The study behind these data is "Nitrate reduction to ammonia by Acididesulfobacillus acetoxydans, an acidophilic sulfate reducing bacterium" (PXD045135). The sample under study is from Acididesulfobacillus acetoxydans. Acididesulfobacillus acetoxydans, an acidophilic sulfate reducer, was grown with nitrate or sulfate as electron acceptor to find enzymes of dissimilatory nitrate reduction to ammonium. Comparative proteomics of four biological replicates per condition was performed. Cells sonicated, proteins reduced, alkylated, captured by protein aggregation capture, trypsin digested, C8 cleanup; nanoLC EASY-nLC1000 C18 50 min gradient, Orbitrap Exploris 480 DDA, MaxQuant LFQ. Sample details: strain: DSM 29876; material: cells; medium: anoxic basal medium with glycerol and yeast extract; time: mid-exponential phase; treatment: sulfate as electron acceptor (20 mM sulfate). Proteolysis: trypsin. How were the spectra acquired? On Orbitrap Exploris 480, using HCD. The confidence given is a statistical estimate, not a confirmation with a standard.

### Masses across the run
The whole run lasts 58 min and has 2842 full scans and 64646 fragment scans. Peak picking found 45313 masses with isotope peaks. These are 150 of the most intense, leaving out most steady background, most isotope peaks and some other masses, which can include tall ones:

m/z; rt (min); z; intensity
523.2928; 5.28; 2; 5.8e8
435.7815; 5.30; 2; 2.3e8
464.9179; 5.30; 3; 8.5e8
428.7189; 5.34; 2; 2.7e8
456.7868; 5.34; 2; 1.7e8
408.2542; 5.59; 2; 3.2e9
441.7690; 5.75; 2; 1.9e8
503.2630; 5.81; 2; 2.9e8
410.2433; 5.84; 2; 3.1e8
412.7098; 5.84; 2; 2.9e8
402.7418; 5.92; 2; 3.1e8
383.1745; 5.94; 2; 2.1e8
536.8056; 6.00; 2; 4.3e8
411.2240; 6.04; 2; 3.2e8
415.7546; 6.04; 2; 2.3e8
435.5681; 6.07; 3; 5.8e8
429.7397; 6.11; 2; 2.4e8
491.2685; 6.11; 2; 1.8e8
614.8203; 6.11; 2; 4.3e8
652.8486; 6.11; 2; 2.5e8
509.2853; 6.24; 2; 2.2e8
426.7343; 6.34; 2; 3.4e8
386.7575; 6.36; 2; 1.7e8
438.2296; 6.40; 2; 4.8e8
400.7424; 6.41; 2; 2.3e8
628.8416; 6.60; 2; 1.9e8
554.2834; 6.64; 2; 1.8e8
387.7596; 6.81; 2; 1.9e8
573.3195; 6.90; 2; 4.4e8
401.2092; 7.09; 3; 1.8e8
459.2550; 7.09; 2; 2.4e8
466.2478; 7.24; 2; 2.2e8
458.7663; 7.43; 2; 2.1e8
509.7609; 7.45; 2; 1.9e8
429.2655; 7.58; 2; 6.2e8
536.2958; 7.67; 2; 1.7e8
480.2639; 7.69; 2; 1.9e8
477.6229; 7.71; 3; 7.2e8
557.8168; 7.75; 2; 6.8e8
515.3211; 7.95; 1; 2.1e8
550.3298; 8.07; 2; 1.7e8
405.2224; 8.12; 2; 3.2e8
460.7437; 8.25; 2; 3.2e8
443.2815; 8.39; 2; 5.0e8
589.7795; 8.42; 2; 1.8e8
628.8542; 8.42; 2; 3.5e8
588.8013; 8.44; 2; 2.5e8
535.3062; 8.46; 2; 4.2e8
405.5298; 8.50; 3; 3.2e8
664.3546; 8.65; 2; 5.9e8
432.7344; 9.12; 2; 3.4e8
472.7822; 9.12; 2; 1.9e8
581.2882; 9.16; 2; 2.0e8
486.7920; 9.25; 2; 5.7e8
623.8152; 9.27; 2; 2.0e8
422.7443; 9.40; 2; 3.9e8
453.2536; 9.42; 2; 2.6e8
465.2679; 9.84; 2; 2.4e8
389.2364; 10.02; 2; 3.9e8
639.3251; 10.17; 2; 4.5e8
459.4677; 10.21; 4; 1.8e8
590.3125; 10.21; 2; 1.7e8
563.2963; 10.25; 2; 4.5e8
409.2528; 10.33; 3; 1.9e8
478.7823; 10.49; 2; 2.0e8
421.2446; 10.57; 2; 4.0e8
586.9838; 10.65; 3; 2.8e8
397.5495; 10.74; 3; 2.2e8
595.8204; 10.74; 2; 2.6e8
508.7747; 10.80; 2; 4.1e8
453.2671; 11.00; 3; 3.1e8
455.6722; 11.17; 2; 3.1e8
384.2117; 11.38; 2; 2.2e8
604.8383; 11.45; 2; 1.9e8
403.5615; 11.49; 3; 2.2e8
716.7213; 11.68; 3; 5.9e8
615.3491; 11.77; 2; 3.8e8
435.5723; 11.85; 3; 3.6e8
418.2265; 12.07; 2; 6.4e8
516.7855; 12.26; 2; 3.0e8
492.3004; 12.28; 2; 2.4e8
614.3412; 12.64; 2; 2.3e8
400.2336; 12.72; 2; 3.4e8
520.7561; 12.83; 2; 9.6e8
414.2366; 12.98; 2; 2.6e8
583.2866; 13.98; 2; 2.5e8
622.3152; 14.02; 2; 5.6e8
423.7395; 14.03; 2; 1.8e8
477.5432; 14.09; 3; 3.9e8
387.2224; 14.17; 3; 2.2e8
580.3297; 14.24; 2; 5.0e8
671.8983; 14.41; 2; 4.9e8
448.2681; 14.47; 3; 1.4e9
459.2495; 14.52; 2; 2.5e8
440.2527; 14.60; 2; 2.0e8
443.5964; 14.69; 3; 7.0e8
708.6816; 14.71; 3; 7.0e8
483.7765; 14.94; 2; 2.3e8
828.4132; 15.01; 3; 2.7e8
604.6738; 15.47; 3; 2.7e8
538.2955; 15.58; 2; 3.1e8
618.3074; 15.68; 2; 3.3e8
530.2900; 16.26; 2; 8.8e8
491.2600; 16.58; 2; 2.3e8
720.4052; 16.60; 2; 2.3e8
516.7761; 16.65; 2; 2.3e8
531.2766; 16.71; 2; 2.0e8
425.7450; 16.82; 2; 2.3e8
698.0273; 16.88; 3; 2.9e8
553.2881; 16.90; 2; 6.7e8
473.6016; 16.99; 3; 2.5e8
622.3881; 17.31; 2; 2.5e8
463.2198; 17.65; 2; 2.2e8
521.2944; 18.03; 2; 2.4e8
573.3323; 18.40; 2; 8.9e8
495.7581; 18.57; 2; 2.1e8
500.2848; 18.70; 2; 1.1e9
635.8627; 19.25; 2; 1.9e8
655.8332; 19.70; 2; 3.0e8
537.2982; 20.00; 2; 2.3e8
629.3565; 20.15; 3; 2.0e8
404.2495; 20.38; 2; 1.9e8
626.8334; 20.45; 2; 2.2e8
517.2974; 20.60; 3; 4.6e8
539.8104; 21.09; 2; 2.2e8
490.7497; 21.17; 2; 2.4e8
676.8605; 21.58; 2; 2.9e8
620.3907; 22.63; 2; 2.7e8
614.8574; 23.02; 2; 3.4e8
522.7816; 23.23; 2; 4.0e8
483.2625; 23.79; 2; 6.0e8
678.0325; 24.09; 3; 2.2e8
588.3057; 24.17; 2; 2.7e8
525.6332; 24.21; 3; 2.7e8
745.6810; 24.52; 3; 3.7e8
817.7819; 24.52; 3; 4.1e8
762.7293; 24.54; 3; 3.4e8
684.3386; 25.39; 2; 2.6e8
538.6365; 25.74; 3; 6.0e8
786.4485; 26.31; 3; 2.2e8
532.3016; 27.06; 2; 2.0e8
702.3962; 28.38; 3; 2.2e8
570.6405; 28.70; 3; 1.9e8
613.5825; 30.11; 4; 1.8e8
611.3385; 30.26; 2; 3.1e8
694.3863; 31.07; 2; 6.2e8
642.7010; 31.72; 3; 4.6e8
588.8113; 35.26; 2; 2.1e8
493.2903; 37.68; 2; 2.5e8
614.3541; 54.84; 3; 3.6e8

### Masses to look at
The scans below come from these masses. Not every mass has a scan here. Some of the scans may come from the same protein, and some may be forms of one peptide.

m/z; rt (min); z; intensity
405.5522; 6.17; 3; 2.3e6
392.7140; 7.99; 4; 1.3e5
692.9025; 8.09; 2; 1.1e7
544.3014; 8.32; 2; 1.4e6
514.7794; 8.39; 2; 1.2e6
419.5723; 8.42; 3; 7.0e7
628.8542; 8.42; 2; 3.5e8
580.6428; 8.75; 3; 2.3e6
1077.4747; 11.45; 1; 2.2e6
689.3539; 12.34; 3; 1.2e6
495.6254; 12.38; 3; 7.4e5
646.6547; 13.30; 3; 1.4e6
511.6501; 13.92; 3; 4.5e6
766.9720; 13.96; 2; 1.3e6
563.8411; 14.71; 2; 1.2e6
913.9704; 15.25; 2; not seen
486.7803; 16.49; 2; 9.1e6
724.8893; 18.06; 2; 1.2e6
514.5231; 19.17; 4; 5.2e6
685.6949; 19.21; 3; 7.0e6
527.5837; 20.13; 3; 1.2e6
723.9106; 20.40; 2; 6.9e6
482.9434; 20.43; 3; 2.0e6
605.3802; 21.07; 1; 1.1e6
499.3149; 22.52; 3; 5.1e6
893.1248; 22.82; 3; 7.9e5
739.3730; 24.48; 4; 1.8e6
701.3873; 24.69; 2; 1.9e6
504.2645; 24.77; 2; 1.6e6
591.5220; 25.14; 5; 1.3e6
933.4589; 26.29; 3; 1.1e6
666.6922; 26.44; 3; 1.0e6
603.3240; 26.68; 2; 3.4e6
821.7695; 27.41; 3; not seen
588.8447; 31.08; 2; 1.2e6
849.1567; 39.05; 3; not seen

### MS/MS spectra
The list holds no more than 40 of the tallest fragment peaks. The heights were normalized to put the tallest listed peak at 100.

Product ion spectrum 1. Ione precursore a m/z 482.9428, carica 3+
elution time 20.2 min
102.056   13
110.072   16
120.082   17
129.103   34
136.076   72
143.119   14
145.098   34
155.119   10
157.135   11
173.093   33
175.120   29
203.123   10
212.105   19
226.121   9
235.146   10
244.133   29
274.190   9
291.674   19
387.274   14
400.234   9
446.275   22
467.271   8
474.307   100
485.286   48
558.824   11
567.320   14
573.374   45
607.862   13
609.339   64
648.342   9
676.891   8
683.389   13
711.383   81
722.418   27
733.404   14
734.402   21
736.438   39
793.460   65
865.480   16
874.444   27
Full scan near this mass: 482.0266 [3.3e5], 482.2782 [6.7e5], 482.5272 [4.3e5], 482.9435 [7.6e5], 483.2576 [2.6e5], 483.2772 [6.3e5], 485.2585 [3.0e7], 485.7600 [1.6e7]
Assignment: GRLASPEYVSIVR
ID confidence: 99%
Next best: -
Source protein: CRISPR-associated protein Cmr1 (DEACI_0434, A0A8S0Y046)
Fragment matches:
mz,ion
474.307,y4
711.383,b7
136.076,immonium Y
485.286,b5
573.374,y5
736.438,y6
175.120,y1
874.444,b8
291.674,b6++
865.480,y7
387.274,y3
102.056,immonium E
683.389,a7
274.190,y2
467.271,b5-H2O
Likely also present: TAALYALSR (2+), giving b2 173.093, b3 244.133, y4 446.275, y5 609.339, y7 793.460

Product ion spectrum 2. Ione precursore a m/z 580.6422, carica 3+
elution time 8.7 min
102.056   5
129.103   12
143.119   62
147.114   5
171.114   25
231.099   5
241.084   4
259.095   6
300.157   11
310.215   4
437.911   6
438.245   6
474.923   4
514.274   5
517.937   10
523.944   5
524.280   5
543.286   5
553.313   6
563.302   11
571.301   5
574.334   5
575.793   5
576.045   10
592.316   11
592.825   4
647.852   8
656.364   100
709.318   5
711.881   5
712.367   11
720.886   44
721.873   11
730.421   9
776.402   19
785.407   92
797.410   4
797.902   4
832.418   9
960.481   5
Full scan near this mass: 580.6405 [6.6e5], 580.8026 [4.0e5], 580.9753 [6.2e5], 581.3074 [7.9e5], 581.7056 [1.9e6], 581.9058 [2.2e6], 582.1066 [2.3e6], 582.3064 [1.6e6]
Assignment: GLEEPQREAGVARAEK
ID confidence: 90%
Next best: -
Source protein: tetrahydrofolate synthase (DEACI_0067, A0A8S0Y1E5)
Fragment matches:
mz,ion
656.364,y12++
785.407,y14++
143.119,a2
720.886,y13++
171.114,b2
776.402,y14-H2O++
129.103,y1-H2O
712.367,y13-NH3++
300.157,b3
730.421,y7
647.852,y12-NH3++
259.095,EE internal
711.881,y13-H2O++
524.280,y14+++ isotope
147.114,y1
231.099,EE-CO internal
523.944,y14+++
574.334,y5
102.056,immonium E
241.084,EE-H2O internal
797.410,b15++

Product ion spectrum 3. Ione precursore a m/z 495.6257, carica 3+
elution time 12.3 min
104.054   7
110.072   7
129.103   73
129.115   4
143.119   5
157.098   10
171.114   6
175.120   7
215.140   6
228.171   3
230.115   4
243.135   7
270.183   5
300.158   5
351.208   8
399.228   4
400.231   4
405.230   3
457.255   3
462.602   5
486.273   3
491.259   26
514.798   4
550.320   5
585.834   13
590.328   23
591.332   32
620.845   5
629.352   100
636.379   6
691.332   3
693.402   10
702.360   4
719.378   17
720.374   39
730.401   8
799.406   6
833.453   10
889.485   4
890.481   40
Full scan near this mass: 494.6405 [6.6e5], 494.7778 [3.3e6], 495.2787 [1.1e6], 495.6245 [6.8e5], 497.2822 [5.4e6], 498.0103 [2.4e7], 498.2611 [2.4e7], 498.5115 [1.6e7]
Assignment: VKSAALVDIQRER
ID confidence: 99%
Next best: -
Source protein: ATP synthase subunit b (atpF, A0A8S0X330)
Fragment matches:
mz,ion
629.352,y11++
585.834,y10++
693.402,y12++
351.208,y5++
175.120,y1
799.406,y6-NH3
550.320,y9++
462.602,y12+++
620.845,y11-NH3++
129.115,immonium R
514.798,y8++
230.115,SAA internal
228.171,b2
Likely also present: VGLEVSQTR (2+), giving b2 157.098, b3 270.183, b4 399.228, y4 491.259, y5 590.328, y8 889.485

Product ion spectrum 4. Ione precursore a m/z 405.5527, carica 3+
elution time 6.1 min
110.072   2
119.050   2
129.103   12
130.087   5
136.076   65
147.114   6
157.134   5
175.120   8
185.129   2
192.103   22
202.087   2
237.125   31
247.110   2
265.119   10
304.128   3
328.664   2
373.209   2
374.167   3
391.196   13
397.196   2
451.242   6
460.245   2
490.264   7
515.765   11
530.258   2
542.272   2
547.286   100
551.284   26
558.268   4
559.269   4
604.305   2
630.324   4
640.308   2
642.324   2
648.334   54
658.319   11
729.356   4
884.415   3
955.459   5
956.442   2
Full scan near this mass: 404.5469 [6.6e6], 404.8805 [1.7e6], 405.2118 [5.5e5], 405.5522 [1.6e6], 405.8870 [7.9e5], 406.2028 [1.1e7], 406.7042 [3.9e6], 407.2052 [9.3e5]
Assignment: LAEVRGESPEK
ID confidence: 90%
Next best: -
Source protein: Tat-linked quality control protein TatD (DEACI_0506, A0A8S0WE54)
Fragment matches:
mz,ion
551.284,y10++
129.103,y1-H2O
515.765,y9++
451.242,y8++
147.114,y1
157.134,a2
130.087,y1-NH3
185.129,b2
460.245,y4
373.209,y3
Likely also present: YTGVSER (2+), giving y1 175.120, b2 265.119, y3 391.196, y4 490.264, y5 547.286, y6 648.334

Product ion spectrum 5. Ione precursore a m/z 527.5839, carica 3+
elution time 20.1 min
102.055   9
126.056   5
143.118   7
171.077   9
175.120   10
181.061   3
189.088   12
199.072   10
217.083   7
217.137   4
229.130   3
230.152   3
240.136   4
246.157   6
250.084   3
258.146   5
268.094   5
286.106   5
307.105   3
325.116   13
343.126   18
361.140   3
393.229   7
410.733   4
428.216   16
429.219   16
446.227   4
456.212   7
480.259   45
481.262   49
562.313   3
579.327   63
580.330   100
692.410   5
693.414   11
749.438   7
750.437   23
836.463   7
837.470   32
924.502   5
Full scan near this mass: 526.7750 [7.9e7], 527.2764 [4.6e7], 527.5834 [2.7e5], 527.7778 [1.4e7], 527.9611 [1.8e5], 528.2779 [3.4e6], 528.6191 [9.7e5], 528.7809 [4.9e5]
Assignment: MIWDTHAHLDDAR
ID confidence: 60%
Next best: something unlisted - 40%
Source protein: Tat-linked quality control protein TatD (DEACI_0506, A0A8S0WE54), if the peptide is right
Fragment matches:
mz,ion
175.120,y1
246.157,y2
217.137,a2
229.130,y2-NH3
Likely also present: ESSGIVSFAR (2+), giving b2 217.083, y4 480.259, y5 579.327, y6 692.410, y8 836.463

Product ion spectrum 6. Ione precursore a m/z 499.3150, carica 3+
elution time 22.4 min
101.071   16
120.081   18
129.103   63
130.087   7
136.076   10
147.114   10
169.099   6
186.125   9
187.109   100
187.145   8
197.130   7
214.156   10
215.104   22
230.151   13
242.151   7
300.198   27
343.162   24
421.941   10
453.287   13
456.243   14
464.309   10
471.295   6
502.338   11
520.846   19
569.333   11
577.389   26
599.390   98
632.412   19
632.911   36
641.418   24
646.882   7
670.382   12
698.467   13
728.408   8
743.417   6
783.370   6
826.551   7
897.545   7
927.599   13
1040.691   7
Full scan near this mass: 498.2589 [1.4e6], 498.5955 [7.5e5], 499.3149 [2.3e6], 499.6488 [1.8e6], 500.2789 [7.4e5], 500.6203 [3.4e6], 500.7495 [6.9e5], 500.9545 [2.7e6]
Assignment: DVQLLTKVPGIGKK
ID confidence: 99%
Next best: -
Source protein: Holliday junction branch migration complex subunit RuvA (ruvA, A0A8S0W8A6)
Fragment matches:
mz,ion
187.109,a2
599.390,y6
129.103,y1-H2O
632.911,y12-NH3++
300.198,y6++
577.389,y11++
343.162,b3
641.418,y12++
215.104,b2
632.412,y12-H2O++
520.846,y10++
101.071,immonium Q
456.243,b4
698.467,y7
453.287,PGIGK internal
230.151,TK internal
927.599,y9
670.382,b6
569.333,b5
502.338,y5
464.309,y9++
147.114,y1
214.156,QL-CO internal
186.125,GK internal
242.151,QL internal
1040.691,y10
197.130,VP internal
130.087,y1-NH3
897.545,b8
826.551,y8

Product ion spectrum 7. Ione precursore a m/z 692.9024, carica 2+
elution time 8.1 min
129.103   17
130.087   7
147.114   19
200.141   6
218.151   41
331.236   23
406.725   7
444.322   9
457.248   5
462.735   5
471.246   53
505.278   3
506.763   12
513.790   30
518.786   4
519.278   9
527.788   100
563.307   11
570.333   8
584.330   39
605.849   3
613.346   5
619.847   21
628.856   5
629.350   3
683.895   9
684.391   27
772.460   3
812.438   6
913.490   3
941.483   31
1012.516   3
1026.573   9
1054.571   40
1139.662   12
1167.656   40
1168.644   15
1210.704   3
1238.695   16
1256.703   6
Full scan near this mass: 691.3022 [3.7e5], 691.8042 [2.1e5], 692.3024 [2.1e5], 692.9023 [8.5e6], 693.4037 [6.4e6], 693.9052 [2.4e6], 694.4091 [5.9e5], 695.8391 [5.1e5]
Assignment: KARQEAQEIIAK
ID confidence: 99%
Next best: -
Source protein: ATP synthase subunit b (atpF, A0A8S0X330)
Fragment matches:
mz,ion
527.788,b9++
471.246,b8++
218.151,y2
1054.571,b9
1167.656,b10
584.330,b10++
941.483,b8
331.236,y3
619.847,b11++
147.114,y1
129.103,y1-H2O
1238.695,b11
1168.644,y10-NH3
1139.662,a10
1026.573,a9
444.322,y4
519.278,b9-NH3++
683.895,parent-H2O++
406.725,b7++
130.087,y1-NH3
812.438,b7
1256.703,y11
200.141,b2
628.856,y11++
462.735,b8-NH3++
613.346,b5
518.786,b9-H2O++
1210.704,a11
913.490,a8
772.460,y7

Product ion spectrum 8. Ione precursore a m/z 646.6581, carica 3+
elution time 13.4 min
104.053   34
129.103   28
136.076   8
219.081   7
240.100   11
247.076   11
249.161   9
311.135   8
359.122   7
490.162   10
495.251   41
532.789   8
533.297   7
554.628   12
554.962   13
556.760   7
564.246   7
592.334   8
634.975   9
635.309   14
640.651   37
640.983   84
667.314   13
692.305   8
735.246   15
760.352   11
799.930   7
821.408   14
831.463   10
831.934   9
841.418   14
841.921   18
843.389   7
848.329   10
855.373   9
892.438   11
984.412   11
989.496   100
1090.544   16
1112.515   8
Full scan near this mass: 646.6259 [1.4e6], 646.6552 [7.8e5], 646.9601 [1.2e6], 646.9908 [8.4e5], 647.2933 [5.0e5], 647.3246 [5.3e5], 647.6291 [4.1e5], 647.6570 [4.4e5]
Assignment: QQAEQIKKEYQEEMR
ID confidence: 90%
Next best: -
Source protein: ATP synthase subunit b (atpF, A0A8S0X330)
Fragment matches:
mz,ion
640.983,parent-NH3+++
640.651,parent-H2O+++
104.053,immonium M
841.921,y13++ isotope
841.418,y13++
240.100,b2-NH3
984.412,y7
855.373,y6
136.076,immonium Y
1112.515,y8
311.135,b3-NH3
692.305,y5
533.297,b9-H2O++
564.246,y4
556.760,y8++
Likely also present: MDNEMNLTPANDTSEKK (3+), giving b2 247.076, b4 490.162, y5 592.334, b6 735.246, y7 821.408, b7 848.329, y8 892.438, y9 989.496, y10 1090.544

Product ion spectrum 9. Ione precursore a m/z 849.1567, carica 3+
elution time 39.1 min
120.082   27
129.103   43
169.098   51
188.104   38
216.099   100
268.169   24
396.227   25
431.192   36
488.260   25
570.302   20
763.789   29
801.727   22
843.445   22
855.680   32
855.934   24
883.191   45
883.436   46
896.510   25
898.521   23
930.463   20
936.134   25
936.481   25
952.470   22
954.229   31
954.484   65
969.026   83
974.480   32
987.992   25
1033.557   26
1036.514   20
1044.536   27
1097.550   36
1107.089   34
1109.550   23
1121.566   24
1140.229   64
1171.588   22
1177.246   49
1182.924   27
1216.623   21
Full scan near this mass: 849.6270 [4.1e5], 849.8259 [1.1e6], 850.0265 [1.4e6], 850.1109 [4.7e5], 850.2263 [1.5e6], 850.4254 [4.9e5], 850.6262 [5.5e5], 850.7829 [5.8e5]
Assignment: ERVVDLLAPLADEIIVTKPNSPR
ID confidence: 60%
Next best: something unlisted - 40%
Source protein: tetrahydrofolate synthase (DEACI_0067, A0A8S0Y1E5), if the peptide is right
Fragment matches:
mz,ion
896.510,b8
898.521,y8
570.302,y5

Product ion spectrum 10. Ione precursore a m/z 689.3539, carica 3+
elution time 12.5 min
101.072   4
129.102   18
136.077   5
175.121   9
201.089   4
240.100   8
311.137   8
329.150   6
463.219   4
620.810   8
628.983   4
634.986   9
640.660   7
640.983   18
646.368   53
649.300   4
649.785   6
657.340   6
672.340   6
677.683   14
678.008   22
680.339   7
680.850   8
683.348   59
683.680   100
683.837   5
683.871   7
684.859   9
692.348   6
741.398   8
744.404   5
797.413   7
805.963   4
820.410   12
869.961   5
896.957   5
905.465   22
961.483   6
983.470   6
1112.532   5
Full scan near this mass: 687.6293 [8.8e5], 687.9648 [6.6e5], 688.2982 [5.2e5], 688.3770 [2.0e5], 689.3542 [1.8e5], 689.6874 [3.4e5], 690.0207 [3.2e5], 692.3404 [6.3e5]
Compared with scan 8, this peptide measures about 128.09 Da heavier. Shifted by that mass, divided by the ion's charge: scan 8's y4 to 692.348 (y5 here), y5 to 820.410 (y6 here), y6 to 983.470 (y7 here), y8++ to 620.810 (y9++ here), y13++ to 905.465 (y14++ here).
Assignment: QQAEQIKKEYQEEMRK
ID confidence: 90%
Next best: -
Source protein: ATP synthase subunit b (atpF, A0A8S0X330)
Fragment matches:
mz,ion
683.680,parent-NH3+++
683.348,parent-H2O+++
905.465,y14++
129.102,y1-H2O
820.410,y6
684.859,y10++
240.100,b2-NH3
741.398,y11++
620.810,y9++
311.137,b3-NH3
680.339,b6-H2O
983.470,y7
329.150,QAE internal
692.348,y5
869.961,y13++
136.077,immonium Y
896.957,y14-NH3++
101.072,a1
201.089,AE internal

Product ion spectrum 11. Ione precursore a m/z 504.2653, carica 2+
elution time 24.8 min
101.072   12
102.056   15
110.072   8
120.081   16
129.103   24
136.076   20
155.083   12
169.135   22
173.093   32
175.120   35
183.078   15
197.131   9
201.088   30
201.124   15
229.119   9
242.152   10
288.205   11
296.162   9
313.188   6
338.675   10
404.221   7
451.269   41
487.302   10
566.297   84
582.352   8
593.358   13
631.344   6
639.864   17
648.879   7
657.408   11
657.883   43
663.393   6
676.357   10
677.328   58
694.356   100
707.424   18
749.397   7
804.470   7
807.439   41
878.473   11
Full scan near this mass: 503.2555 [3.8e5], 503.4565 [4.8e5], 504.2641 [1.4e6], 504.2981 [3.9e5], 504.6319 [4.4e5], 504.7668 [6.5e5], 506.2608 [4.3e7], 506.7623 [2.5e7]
Assignment: EALQDYLR
ID confidence: 99%
Next best: -
Source protein: Late competence development protein ComFB (DEACI_1335, A0A8S0W2U2)
Fragment matches:
mz,ion
694.356,y5
566.297,y4
677.328,y5-NH3
807.439,y6
451.269,y3
175.120,y1
173.093,a2
201.088,b2
136.076,immonium Y
183.078,b2-H2O
102.056,a1
101.072,immonium Q
288.205,y2
878.473,y7
242.152,LQ internal
338.675,y5-H2O++
296.162,b3-H2O
404.221,y6++
313.188,ALQ internal

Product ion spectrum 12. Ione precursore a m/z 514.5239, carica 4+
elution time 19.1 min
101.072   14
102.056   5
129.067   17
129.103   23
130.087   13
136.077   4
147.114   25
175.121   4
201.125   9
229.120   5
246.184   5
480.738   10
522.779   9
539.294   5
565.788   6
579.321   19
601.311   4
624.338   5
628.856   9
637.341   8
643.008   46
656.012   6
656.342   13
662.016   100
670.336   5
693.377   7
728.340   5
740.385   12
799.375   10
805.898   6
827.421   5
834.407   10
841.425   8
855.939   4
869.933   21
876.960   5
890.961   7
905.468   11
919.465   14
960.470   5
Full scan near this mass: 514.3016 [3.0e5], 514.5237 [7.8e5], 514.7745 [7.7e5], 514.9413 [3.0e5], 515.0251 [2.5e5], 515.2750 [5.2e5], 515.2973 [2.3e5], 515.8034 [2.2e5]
Assignment: AGGERAQEVLNQAREEAVK
ID confidence: 99%
Next best: -
Source protein: ATP synthase subunit b (atpF, A0A8S0X330)
Fragment matches:
mz,ion
662.016,y18+++
643.008,y17+++
147.114,y1
129.103,y1-H2O
869.933,b16++
579.321,y10++
129.067,b2
101.072,a2
130.087,y1-NH3
799.375,b8
628.856,y11++
201.125,EV-CO internal
522.779,y9++
693.377,y12++
229.120,EV internal
670.336,b7
246.184,y2
102.056,immonium E

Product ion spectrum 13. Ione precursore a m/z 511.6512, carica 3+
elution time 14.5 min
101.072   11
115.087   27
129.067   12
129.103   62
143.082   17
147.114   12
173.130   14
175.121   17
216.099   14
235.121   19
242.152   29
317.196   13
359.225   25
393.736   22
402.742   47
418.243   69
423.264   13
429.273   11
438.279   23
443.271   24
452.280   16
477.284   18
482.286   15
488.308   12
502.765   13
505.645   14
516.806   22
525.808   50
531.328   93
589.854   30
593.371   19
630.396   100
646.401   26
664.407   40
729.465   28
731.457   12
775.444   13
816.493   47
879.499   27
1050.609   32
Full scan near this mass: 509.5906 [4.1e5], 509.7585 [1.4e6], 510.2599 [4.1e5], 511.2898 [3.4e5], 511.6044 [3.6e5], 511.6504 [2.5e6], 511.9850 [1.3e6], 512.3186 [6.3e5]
Assignment: AGIIKPHSVVITAAR
ID confidence: 99%
Next best: -
Source protein: tetrahydrofolate synthase (DEACI_0067, A0A8S0Y1E5)
Fragment matches:
mz,ion
630.396,y6
531.328,y5
418.243,y4
525.808,y10++
816.493,y8
402.742,b8++
1050.609,y10
589.854,y11++
242.152,b3
729.465,y7
646.401,y12++
359.225,b7++
443.271,b9-H2O++
516.806,y10-H2O++
393.736,b8-H2O++
235.121,PH internal
477.284,y9++
175.121,y1
452.280,b9++
505.645,parent-H2O+++
317.196,y3
129.067,b2
731.457,y14++
101.072,a2
Likely also present: AASQAGIYIK (2+), giving b2 143.082, y1 147.114, y3 423.264, y5 593.371, y6 664.407, y8 879.499

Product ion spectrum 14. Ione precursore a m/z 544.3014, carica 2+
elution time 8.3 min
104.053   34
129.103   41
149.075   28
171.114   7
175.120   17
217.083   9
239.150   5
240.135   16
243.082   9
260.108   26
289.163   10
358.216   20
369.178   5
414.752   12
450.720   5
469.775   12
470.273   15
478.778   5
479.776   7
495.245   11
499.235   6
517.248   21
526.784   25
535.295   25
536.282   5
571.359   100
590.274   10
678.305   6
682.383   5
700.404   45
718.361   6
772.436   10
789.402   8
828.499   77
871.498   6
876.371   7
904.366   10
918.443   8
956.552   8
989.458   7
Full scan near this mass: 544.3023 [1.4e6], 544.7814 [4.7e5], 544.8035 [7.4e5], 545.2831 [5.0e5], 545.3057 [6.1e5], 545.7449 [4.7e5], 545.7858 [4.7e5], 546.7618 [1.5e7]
Assignment: MQKEPSVIR
ID confidence: 99%
Next best: -
Source protein: Glycerol operon regulatory protein (DEACI_1570, A0A8S0XWB2)
Fragment matches:
mz,ion
571.359,y5
828.499,y7
700.404,y6
104.053,immonium M
260.108,b2
535.295,parent-H2O++
517.248,b4
175.120,y1
470.273,y8-NH3++
414.752,y7++
469.775,y8-H2O++
243.082,b2-NH3
956.552,y8
499.235,b4-H2O
478.778,y8++

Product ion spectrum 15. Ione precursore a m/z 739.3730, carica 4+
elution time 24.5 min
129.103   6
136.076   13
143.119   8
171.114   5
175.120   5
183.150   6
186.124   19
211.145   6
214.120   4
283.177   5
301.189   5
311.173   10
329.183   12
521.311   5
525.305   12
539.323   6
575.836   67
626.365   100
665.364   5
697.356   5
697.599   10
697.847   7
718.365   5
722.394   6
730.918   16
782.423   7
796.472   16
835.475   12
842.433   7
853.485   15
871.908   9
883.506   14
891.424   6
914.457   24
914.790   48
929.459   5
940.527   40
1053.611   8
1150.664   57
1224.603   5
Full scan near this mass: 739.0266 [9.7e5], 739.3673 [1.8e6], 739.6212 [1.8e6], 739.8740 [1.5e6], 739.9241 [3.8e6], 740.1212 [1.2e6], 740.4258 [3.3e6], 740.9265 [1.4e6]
Assignment: NVPSDRFMVETDSPYLTPEPYRGKR
ID confidence: 60%
Next best: something unlisted - 40%
Source protein: Tat-linked quality control protein TatD (DEACI_0506, A0A8S0WE54), if the peptide is right
Fragment matches:
mz,ion
914.790,y23+++ isotope
914.457,y23+++
186.124,a2
136.076,immonium Y
311.173,b3
782.423,y13++
175.120,y1
283.177,a3
214.120,b2
Likely also present: IGGTPLGSGIPGPVTR (2+), giving b2 171.114, b4 329.183, b6 539.323, y6 626.365, y8 796.472, b10 853.485, y9 883.506, y10 940.527, y11 1053.611, y12 1150.664

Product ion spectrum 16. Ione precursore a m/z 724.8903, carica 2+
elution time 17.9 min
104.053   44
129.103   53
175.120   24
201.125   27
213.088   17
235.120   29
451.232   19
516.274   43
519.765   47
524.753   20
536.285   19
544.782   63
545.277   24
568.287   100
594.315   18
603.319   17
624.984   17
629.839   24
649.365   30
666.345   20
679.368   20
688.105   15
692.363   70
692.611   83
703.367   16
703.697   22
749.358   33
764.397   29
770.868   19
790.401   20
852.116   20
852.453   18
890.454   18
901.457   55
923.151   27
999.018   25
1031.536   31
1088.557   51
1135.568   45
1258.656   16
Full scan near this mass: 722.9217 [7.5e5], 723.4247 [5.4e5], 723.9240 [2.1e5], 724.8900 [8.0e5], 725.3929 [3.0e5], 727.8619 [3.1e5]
Assignment: SLLPHHDLPTYR
ID confidence: 99%
Next best: -
Source protein: CRISPR-associated protein Cmr1 (DEACI_0434, A0A8S0Y046)
Fragment matches:
mz,ion
568.287,y9++
901.457,y7
519.765,y8++
1135.568,y9
649.365,y5
764.397,y6
201.125,b2
175.120,y1
451.232,y7++
536.285,y4

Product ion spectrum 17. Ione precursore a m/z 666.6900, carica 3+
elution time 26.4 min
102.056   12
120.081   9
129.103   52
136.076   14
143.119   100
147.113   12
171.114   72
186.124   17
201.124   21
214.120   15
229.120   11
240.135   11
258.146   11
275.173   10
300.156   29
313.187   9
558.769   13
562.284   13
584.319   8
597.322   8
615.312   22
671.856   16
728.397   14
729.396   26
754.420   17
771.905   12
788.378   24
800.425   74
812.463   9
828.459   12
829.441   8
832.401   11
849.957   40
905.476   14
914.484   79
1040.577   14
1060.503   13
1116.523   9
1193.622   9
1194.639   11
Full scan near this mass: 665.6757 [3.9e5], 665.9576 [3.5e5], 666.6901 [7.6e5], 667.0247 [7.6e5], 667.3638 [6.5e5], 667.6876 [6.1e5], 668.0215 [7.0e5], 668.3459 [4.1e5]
Assignment: AVEVGSLLLGRDPETGEQK
ID confidence: 99%
Next best: -
Source protein: Tryptophanase (tnaA, A0A8S0VXQ2)
Fragment matches:
mz,ion
143.119,a2
914.484,y17++
800.425,y15++
171.114,b2
129.103,y1-H2O
849.957,y16++
300.156,b3
788.378,y7
615.312,y11++
201.124,SL internal
671.856,y12++
905.476,y17-H2O++
728.397,y13++
558.769,y10++
562.284,y5
147.113,y1
102.056,immonium E
229.120,VE internal
258.146,y2-NH3
275.173,y2
1116.523,y10

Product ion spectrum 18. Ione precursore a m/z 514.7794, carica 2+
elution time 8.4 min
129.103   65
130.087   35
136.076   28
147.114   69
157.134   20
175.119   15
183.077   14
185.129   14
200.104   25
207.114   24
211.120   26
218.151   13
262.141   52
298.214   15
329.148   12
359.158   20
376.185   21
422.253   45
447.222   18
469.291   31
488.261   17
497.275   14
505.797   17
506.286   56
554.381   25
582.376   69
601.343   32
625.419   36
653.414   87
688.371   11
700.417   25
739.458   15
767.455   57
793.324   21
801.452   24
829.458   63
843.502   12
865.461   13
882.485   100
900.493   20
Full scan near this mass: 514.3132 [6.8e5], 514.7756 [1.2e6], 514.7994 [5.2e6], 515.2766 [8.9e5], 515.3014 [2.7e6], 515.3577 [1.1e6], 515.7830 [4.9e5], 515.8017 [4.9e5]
Assignment: AQEVLNQAR
ID confidence: 99%
Next best: -
Source protein: ATP synthase subunit b (atpF, A0A8S0X330)
Fragment matches:
mz,ion
829.458,y7
601.343,y5
700.417,y6
200.104,b2
488.261,y4
175.119,y1
183.077,b2-NH3
329.148,b3
Likely also present: ARLGALANDK (2+), giving y1 147.114, y2 262.141, y3 376.185, y4 447.222, b5 469.291, b6 582.376, b7 653.414, y7 688.371, b8 767.455, y8 801.452, b9 882.485

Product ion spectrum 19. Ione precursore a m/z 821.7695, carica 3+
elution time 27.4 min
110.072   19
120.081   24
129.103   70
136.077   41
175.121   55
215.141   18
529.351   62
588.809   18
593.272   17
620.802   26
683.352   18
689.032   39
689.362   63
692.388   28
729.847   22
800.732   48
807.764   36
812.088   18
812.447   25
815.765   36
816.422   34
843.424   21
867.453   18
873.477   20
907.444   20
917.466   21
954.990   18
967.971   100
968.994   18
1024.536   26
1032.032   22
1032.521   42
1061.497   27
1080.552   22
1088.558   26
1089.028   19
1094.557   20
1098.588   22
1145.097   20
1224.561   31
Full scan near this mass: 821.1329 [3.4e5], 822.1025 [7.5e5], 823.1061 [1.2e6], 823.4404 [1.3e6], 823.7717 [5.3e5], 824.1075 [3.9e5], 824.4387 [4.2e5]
Assignment: AVLDRMNLLSGGRYGESDQIIR
ID confidence: 90%
Next best: -
Source protein: CRISPR-associated protein Cmr1 (DEACI_0434, A0A8S0Y046)
Fragment matches:
mz,ion
967.971,b18++
529.351,y4
175.121,y1
136.077,immonium Y
815.765,parent-H2O+++
692.388,b13++
1088.558,b20++
1024.536,y18-NH3++
1080.552,y9
917.466,y8
843.424,y7-NH3
1145.097,b21++
954.990,y17++

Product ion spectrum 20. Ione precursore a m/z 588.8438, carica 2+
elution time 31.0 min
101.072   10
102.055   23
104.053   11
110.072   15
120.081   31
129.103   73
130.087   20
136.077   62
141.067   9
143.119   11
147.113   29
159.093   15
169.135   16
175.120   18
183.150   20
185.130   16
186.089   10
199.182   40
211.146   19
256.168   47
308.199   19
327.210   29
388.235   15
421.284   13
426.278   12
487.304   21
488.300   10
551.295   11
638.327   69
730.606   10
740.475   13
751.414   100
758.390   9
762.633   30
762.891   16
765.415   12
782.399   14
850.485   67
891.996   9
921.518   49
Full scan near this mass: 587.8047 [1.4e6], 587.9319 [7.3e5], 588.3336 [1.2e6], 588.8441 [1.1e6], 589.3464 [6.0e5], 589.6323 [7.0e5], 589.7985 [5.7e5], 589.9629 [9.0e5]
Assignment: AALAVLSTFGAR
ID confidence: 99%
Next best: -
Source protein: Holliday junction branch migration complex subunit RuvA (ruvA, A0A8S0W8A6)
Fragment matches:
mz,ion
751.414,y7
638.327,y6
850.485,y8
921.518,y9
256.168,b3
120.081,immonium F
327.210,b4
175.120,y1
426.278,b5
551.295,y5

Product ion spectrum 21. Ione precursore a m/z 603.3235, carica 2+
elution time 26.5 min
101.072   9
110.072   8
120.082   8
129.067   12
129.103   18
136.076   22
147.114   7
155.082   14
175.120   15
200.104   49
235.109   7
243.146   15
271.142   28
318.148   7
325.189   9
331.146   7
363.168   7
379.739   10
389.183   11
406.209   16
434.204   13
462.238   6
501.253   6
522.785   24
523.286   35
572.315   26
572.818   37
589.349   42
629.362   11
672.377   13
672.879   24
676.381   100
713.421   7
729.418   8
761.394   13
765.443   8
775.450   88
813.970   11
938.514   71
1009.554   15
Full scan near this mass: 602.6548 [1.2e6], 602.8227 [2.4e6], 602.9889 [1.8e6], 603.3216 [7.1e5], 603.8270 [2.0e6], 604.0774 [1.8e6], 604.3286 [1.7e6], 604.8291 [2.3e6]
Assignment: none found

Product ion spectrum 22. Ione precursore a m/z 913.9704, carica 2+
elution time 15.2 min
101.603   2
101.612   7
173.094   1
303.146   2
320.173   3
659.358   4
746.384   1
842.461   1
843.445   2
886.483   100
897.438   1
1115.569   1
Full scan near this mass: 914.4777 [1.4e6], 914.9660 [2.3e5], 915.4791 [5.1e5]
Assignment: AAEQVAAAPSHPLPAENPG
ID confidence: 60%
Next best: something unlisted - 40%
Source protein: Late competence development protein ComFB (DEACI_1335, A0A8S0W2U2), if the peptide is right
Fragment matches:
mz,ion
173.094,y2
1115.569,y11

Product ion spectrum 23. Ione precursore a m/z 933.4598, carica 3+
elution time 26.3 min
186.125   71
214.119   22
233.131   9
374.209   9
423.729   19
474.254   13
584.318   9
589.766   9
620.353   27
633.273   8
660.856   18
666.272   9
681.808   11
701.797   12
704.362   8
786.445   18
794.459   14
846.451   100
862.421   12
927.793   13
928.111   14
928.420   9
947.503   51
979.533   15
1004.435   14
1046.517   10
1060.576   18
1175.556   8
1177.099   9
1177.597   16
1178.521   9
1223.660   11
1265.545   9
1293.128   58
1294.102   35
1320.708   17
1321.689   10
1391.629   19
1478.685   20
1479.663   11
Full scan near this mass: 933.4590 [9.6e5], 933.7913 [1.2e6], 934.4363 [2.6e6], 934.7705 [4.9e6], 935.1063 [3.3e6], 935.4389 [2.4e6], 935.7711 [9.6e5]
Assignment: NVPSDRFMVETDSPYLTPEPYRGK
ID confidence: 90%
Next best: -
Source protein: Tat-linked quality control protein TatD (DEACI_0506, A0A8S0WE54)
Fragment matches:
mz,ion
846.451,y7
186.125,a2
1293.128,y22++
947.503,y8
620.353,y5
214.119,b2
1478.685,b13
1391.629,b12
423.729,y7++
1060.576,y9
660.856,y11++
1320.708,y11
927.793,parent-NH3+++
474.254,y8++
862.421,y22+++
1223.660,y10
1046.517,b9
374.209,PYL internal
704.362,y12++
1175.556,b10

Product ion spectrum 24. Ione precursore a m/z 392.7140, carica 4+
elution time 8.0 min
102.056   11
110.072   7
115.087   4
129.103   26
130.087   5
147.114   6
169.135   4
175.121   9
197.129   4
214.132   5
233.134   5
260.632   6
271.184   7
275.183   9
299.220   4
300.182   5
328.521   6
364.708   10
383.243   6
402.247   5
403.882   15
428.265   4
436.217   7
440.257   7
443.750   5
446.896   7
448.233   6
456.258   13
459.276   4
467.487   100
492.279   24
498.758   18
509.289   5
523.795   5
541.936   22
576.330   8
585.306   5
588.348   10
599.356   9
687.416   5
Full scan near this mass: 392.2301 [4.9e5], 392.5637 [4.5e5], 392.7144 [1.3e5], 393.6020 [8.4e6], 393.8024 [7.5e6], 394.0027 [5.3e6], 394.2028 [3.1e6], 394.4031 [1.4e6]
Assignment: RGLEEPQREAGVAR
ID confidence: 90%
Next best: -
Source protein: tetrahydrofolate synthase (DEACI_0067, A0A8S0Y1E5)
Fragment matches:
mz,ion
492.279,y9++
456.258,b4
102.056,immonium E
175.121,y1
328.521,y9+++
585.306,b5
402.247,y4
443.750,y8++
214.132,b2
428.265,a4
299.220,a3

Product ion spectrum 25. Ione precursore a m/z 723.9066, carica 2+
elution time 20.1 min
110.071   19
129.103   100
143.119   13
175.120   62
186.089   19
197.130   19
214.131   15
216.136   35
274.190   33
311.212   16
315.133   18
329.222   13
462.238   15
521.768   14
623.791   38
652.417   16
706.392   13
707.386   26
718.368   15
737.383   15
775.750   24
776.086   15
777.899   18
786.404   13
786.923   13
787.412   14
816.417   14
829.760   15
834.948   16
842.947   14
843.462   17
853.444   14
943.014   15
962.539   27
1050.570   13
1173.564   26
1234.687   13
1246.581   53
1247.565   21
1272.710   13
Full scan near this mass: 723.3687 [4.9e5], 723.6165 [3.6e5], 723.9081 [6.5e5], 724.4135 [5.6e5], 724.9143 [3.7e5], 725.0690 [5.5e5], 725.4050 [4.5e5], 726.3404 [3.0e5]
Assignment: GRLASPEYVSIVR
ID confidence: 90%
Next best: -
Source protein: CRISPR-associated protein Cmr1 (DEACI_0434, A0A8S0Y046)
Fragment matches:
mz,ion
175.120,y1
274.190,y2
962.539,y8
214.131,b2
521.768,b10-H2O++
1272.710,b12

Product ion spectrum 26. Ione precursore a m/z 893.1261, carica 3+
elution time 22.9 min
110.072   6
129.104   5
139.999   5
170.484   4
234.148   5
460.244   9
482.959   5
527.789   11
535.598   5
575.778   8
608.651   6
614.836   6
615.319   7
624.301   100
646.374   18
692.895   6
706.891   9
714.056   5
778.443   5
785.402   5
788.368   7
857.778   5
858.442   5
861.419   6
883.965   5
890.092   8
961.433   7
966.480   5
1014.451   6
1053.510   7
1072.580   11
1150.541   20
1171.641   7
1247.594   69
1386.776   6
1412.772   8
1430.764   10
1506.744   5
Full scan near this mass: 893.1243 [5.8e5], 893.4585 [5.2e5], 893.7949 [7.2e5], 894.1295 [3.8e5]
Assignment: LAHAGPVPLSEVGTTPPSGATYNPESK
ID confidence: 90%
Next best: -
Source protein: Formate acetyltransferase 2 (DEACI_3334, A0A8S0Y414)
Fragment matches:
mz,ion
624.301,y12++
1247.594,y12
1150.541,y11
646.374,b7
1072.580,b11
527.789,b11-H2O++
1430.764,b15
460.244,y4
706.891,b15-H2O++
1412.772,b15-H2O
575.778,y11++
1171.641,b12
110.072,immonium H
614.836,b13++
129.104,y1-H2O
234.148,y2

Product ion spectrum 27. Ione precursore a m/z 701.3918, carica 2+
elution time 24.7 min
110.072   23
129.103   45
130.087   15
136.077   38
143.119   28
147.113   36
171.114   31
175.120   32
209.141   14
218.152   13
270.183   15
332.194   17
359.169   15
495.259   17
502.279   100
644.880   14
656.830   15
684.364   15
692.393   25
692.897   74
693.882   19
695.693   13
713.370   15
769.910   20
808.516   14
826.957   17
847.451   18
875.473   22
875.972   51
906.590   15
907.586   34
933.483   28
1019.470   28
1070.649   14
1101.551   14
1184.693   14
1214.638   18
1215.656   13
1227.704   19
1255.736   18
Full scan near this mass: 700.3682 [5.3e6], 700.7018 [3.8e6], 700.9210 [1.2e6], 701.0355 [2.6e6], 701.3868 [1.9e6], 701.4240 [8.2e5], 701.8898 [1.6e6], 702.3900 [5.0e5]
Assignment: AVLDRMNLLSGGR
ID confidence: 90%
Next best: -
Source protein: CRISPR-associated protein Cmr1 (DEACI_0434, A0A8S0Y046)
Fragment matches:
mz,ion
502.279,y9++
175.120,y1
171.114,b2
143.119,a2
692.393,parent-H2O++
847.451,y8
1214.638,y11-NH3
359.169,y4-NH3
1101.551,y10-NH3

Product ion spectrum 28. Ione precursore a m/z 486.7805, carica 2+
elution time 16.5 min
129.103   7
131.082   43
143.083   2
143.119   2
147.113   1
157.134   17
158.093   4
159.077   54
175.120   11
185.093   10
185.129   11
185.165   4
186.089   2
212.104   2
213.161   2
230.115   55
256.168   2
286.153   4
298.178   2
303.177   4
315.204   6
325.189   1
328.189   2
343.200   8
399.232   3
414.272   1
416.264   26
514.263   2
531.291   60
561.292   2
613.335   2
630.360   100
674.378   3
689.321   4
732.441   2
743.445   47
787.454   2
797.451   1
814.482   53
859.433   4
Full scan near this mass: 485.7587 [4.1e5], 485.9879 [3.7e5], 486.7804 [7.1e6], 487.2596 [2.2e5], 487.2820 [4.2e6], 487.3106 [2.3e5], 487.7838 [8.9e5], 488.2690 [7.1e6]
Assignment: SAALVDIQR
ID confidence: 99%
Next best: -
Source protein: ATP synthase subunit b (atpF, A0A8S0X330)
Fragment matches:
mz,ion
630.360,y5
531.291,y4
230.115,b3
159.077,b2
814.482,y7
743.445,y6
131.082,a2
416.264,y3
157.134,AL-CO internal
175.120,y1
185.129,AL internal
343.200,b4
315.204,a4
185.165,LV-CO internal
286.153,y2-NH3
303.177,y2
158.093,y1-NH3
514.263,y4-NH3
613.335,y5-NH3
213.161,LV internal
328.189,LVD internal
212.104,b3-H2O
256.168,AAL internal
143.083,AA internal
797.451,y7-NH3
325.189,b4-H2O

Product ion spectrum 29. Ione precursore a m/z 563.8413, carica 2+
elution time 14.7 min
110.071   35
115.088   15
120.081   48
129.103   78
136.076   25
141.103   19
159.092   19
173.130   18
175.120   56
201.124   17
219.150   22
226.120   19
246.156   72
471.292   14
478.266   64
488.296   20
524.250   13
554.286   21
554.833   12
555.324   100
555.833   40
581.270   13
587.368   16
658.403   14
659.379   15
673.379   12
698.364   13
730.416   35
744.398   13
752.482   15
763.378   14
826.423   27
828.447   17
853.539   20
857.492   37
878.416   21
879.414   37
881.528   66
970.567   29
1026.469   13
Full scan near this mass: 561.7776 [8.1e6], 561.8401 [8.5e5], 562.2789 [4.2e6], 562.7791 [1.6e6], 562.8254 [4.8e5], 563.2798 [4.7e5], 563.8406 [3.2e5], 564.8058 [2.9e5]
Assignment: RLLAGGLAEAR
ID confidence: 99%
Next best: -
Source protein: Riboflavin biosynthesis protein (DEACI_0963, A0A8S0WQC4)
Fragment matches:
mz,ion
555.324,parent-NH3++
246.156,y2
881.528,b9
175.120,y1
857.492,y9
970.567,y10
752.482,b8
744.398,y8
554.833,parent-H2O++
673.379,y7

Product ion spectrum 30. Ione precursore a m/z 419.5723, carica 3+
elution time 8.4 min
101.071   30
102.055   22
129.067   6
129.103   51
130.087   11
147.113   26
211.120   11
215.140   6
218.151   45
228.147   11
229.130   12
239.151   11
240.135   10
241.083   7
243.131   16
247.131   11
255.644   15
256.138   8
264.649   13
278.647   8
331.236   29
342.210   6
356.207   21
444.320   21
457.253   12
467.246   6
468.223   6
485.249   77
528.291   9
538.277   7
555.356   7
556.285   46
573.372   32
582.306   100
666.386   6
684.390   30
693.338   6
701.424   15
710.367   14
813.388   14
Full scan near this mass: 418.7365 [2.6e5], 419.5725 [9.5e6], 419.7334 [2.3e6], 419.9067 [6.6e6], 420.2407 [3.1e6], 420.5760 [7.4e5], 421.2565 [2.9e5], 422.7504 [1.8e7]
Against scan 7, this peptide measures about 128.10 Da lighter. Recurring here: scan 7's y1, y2, y3 and y4. Moved by the same mass: scan 7's b5 to 485.249 (b4 here), b8 to 813.388 (b7 here).
Assignment: ARQEAQEIIAK
ID confidence: 99%
Next best: -
Source protein: ATP synthase subunit b (atpF, A0A8S0X330)
Fragment matches:
mz,ion
485.249,b4
129.103,y1-H2O
556.285,b5
218.151,y2
101.071,immonium Q
684.390,y6-NH3
331.236,y3
147.113,y1
102.055,immonium E
444.320,y4
356.207,b3
243.131,b4++
701.424,y6
813.388,b7
457.253,a4
211.120,b2-NH3
228.147,b2
130.087,y1-NH3
528.291,a5
278.647,b5++
538.277,b5-H2O
555.356,y5-H2O
468.223,b4-NH3
342.210,y6-H2O++

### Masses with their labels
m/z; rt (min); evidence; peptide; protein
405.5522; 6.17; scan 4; LAEVRGESPEK; Tat-linked quality control protein TatD (A0A8S0WE54)
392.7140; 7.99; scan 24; RGLEEPQREAGVAR; tetrahydrofolate synthase (A0A8S0Y1E5)
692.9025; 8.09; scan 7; KARQEAQEIIAK; atpF
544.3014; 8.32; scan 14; MQKEPSVIR; Glycerol operon regulatory protein (A0A8S0XWB2)
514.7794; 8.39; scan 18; AQEVLNQAR; atpF
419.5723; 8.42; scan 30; ARQEAQEIIAK; atpF
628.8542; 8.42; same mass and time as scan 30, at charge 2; ARQEAQEIIAK; atpF
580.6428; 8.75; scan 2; GLEEPQREAGVARAEK; tetrahydrofolate synthase (A0A8S0Y1E5)
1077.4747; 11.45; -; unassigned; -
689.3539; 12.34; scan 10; QQAEQIKKEYQEEMRK; atpF
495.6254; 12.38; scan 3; VKSAALVDIQRER; atpF
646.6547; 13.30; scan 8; QQAEQIKKEYQEEMR; atpF
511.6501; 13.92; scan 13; AGIIKPHSVVITAAR; tetrahydrofolate synthase (A0A8S0Y1E5)
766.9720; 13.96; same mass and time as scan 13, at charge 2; AGIIKPHSVVITAAR; tetrahydrofolate synthase (A0A8S0Y1E5)
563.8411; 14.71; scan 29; RLLAGGLAEAR; Riboflavin biosynthesis protein (A0A8S0WQC4)
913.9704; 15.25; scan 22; AAEQVAAAPSHPLPAENPG (uncertain); Late competence development protein ComFB (A0A8S0W2U2), if the peptide is right
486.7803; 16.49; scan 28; SAALVDIQR; atpF
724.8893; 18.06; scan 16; SLLPHHDLPTYR; CRISPR-associated protein Cmr1 (A0A8S0Y046)
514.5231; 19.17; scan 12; AGGERAQEVLNQAREEAVK; atpF
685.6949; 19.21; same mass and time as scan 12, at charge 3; AGGERAQEVLNQAREEAVK; atpF
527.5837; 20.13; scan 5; MIWDTHAHLDDAR (uncertain); Tat-linked quality control protein TatD (A0A8S0WE54), if the peptide is right
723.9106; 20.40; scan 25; GRLASPEYVSIVR; CRISPR-associated protein Cmr1 (A0A8S0Y046)
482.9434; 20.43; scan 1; GRLASPEYVSIVR; CRISPR-associated protein Cmr1 (A0A8S0Y046)
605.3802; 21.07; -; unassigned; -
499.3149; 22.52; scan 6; DVQLLTKVPGIGKK; ruvA
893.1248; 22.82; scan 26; LAHAGPVPLSEVGTTPPSGATYNPESK; Formate acetyltransferase 2 (A0A8S0Y414)
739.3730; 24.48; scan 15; NVPSDRFMVETDSPYLTPEPYRGKR (uncertain); Tat-linked quality control protein TatD (A0A8S0WE54), if the peptide is right
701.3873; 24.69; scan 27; AVLDRMNLLSGGR; CRISPR-associated protein Cmr1 (A0A8S0Y046)
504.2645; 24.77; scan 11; EALQDYLR; Late competence development protein ComFB (A0A8S0W2U2)
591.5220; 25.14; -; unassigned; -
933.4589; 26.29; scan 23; NVPSDRFMVETDSPYLTPEPYRGK; Tat-linked quality control protein TatD (A0A8S0WE54)
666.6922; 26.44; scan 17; AVEVGSLLLGRDPETGEQK; tnaA
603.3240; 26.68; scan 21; unassigned; -
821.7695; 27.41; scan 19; AVLDRMNLLSGGRYGESDQIIR; CRISPR-associated protein Cmr1 (A0A8S0Y046)
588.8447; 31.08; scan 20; AALAVLSTFGAR; ruvA
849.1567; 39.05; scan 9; ERVVDLLAPLADEIIVTKPNSPR (uncertain); tetrahydrofolate synthase (A0A8S0Y1E5), if the peptide is right

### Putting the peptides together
- Scans 1, 16, 19, 25 and 27: 4 peptides of CRISPR-associated protein Cmr1 (DEACI_0434, A0A8S0Y046). These scans cover residues 86-97, 178-199 and 249-261 of its 303 residues.
- Scans 2, 13 and 24: 3 peptides of tetrahydrofolate synthase (DEACI_0067, A0A8S0Y1E5). These scans cover residues 25-41 and 304-318 of its 574 residues. Scan 9 may belong here too.
- Scans 3, 7, 8, 10, 12, 18, 28 and 30: 8 peptides of ATP synthase subunit b (atpF, A0A8S0X330). These scans cover residues 54-80 and 84-115 of its 162 residues.
- Scans 4 and 23: 2 peptides of Tat-linked quality control protein TatD (DEACI_0506, A0A8S0WE54). These scans cover residues 191-214 and 228-238 of its 258 residues. Scans 5 and 15 may belong here too.
- Scans 6 and 20: 2 peptides of Holliday junction branch migration complex subunit RuvA (ruvA, A0A8S0W8A6). These scans cover residues 84-95 and 105-118 of its 197 residues.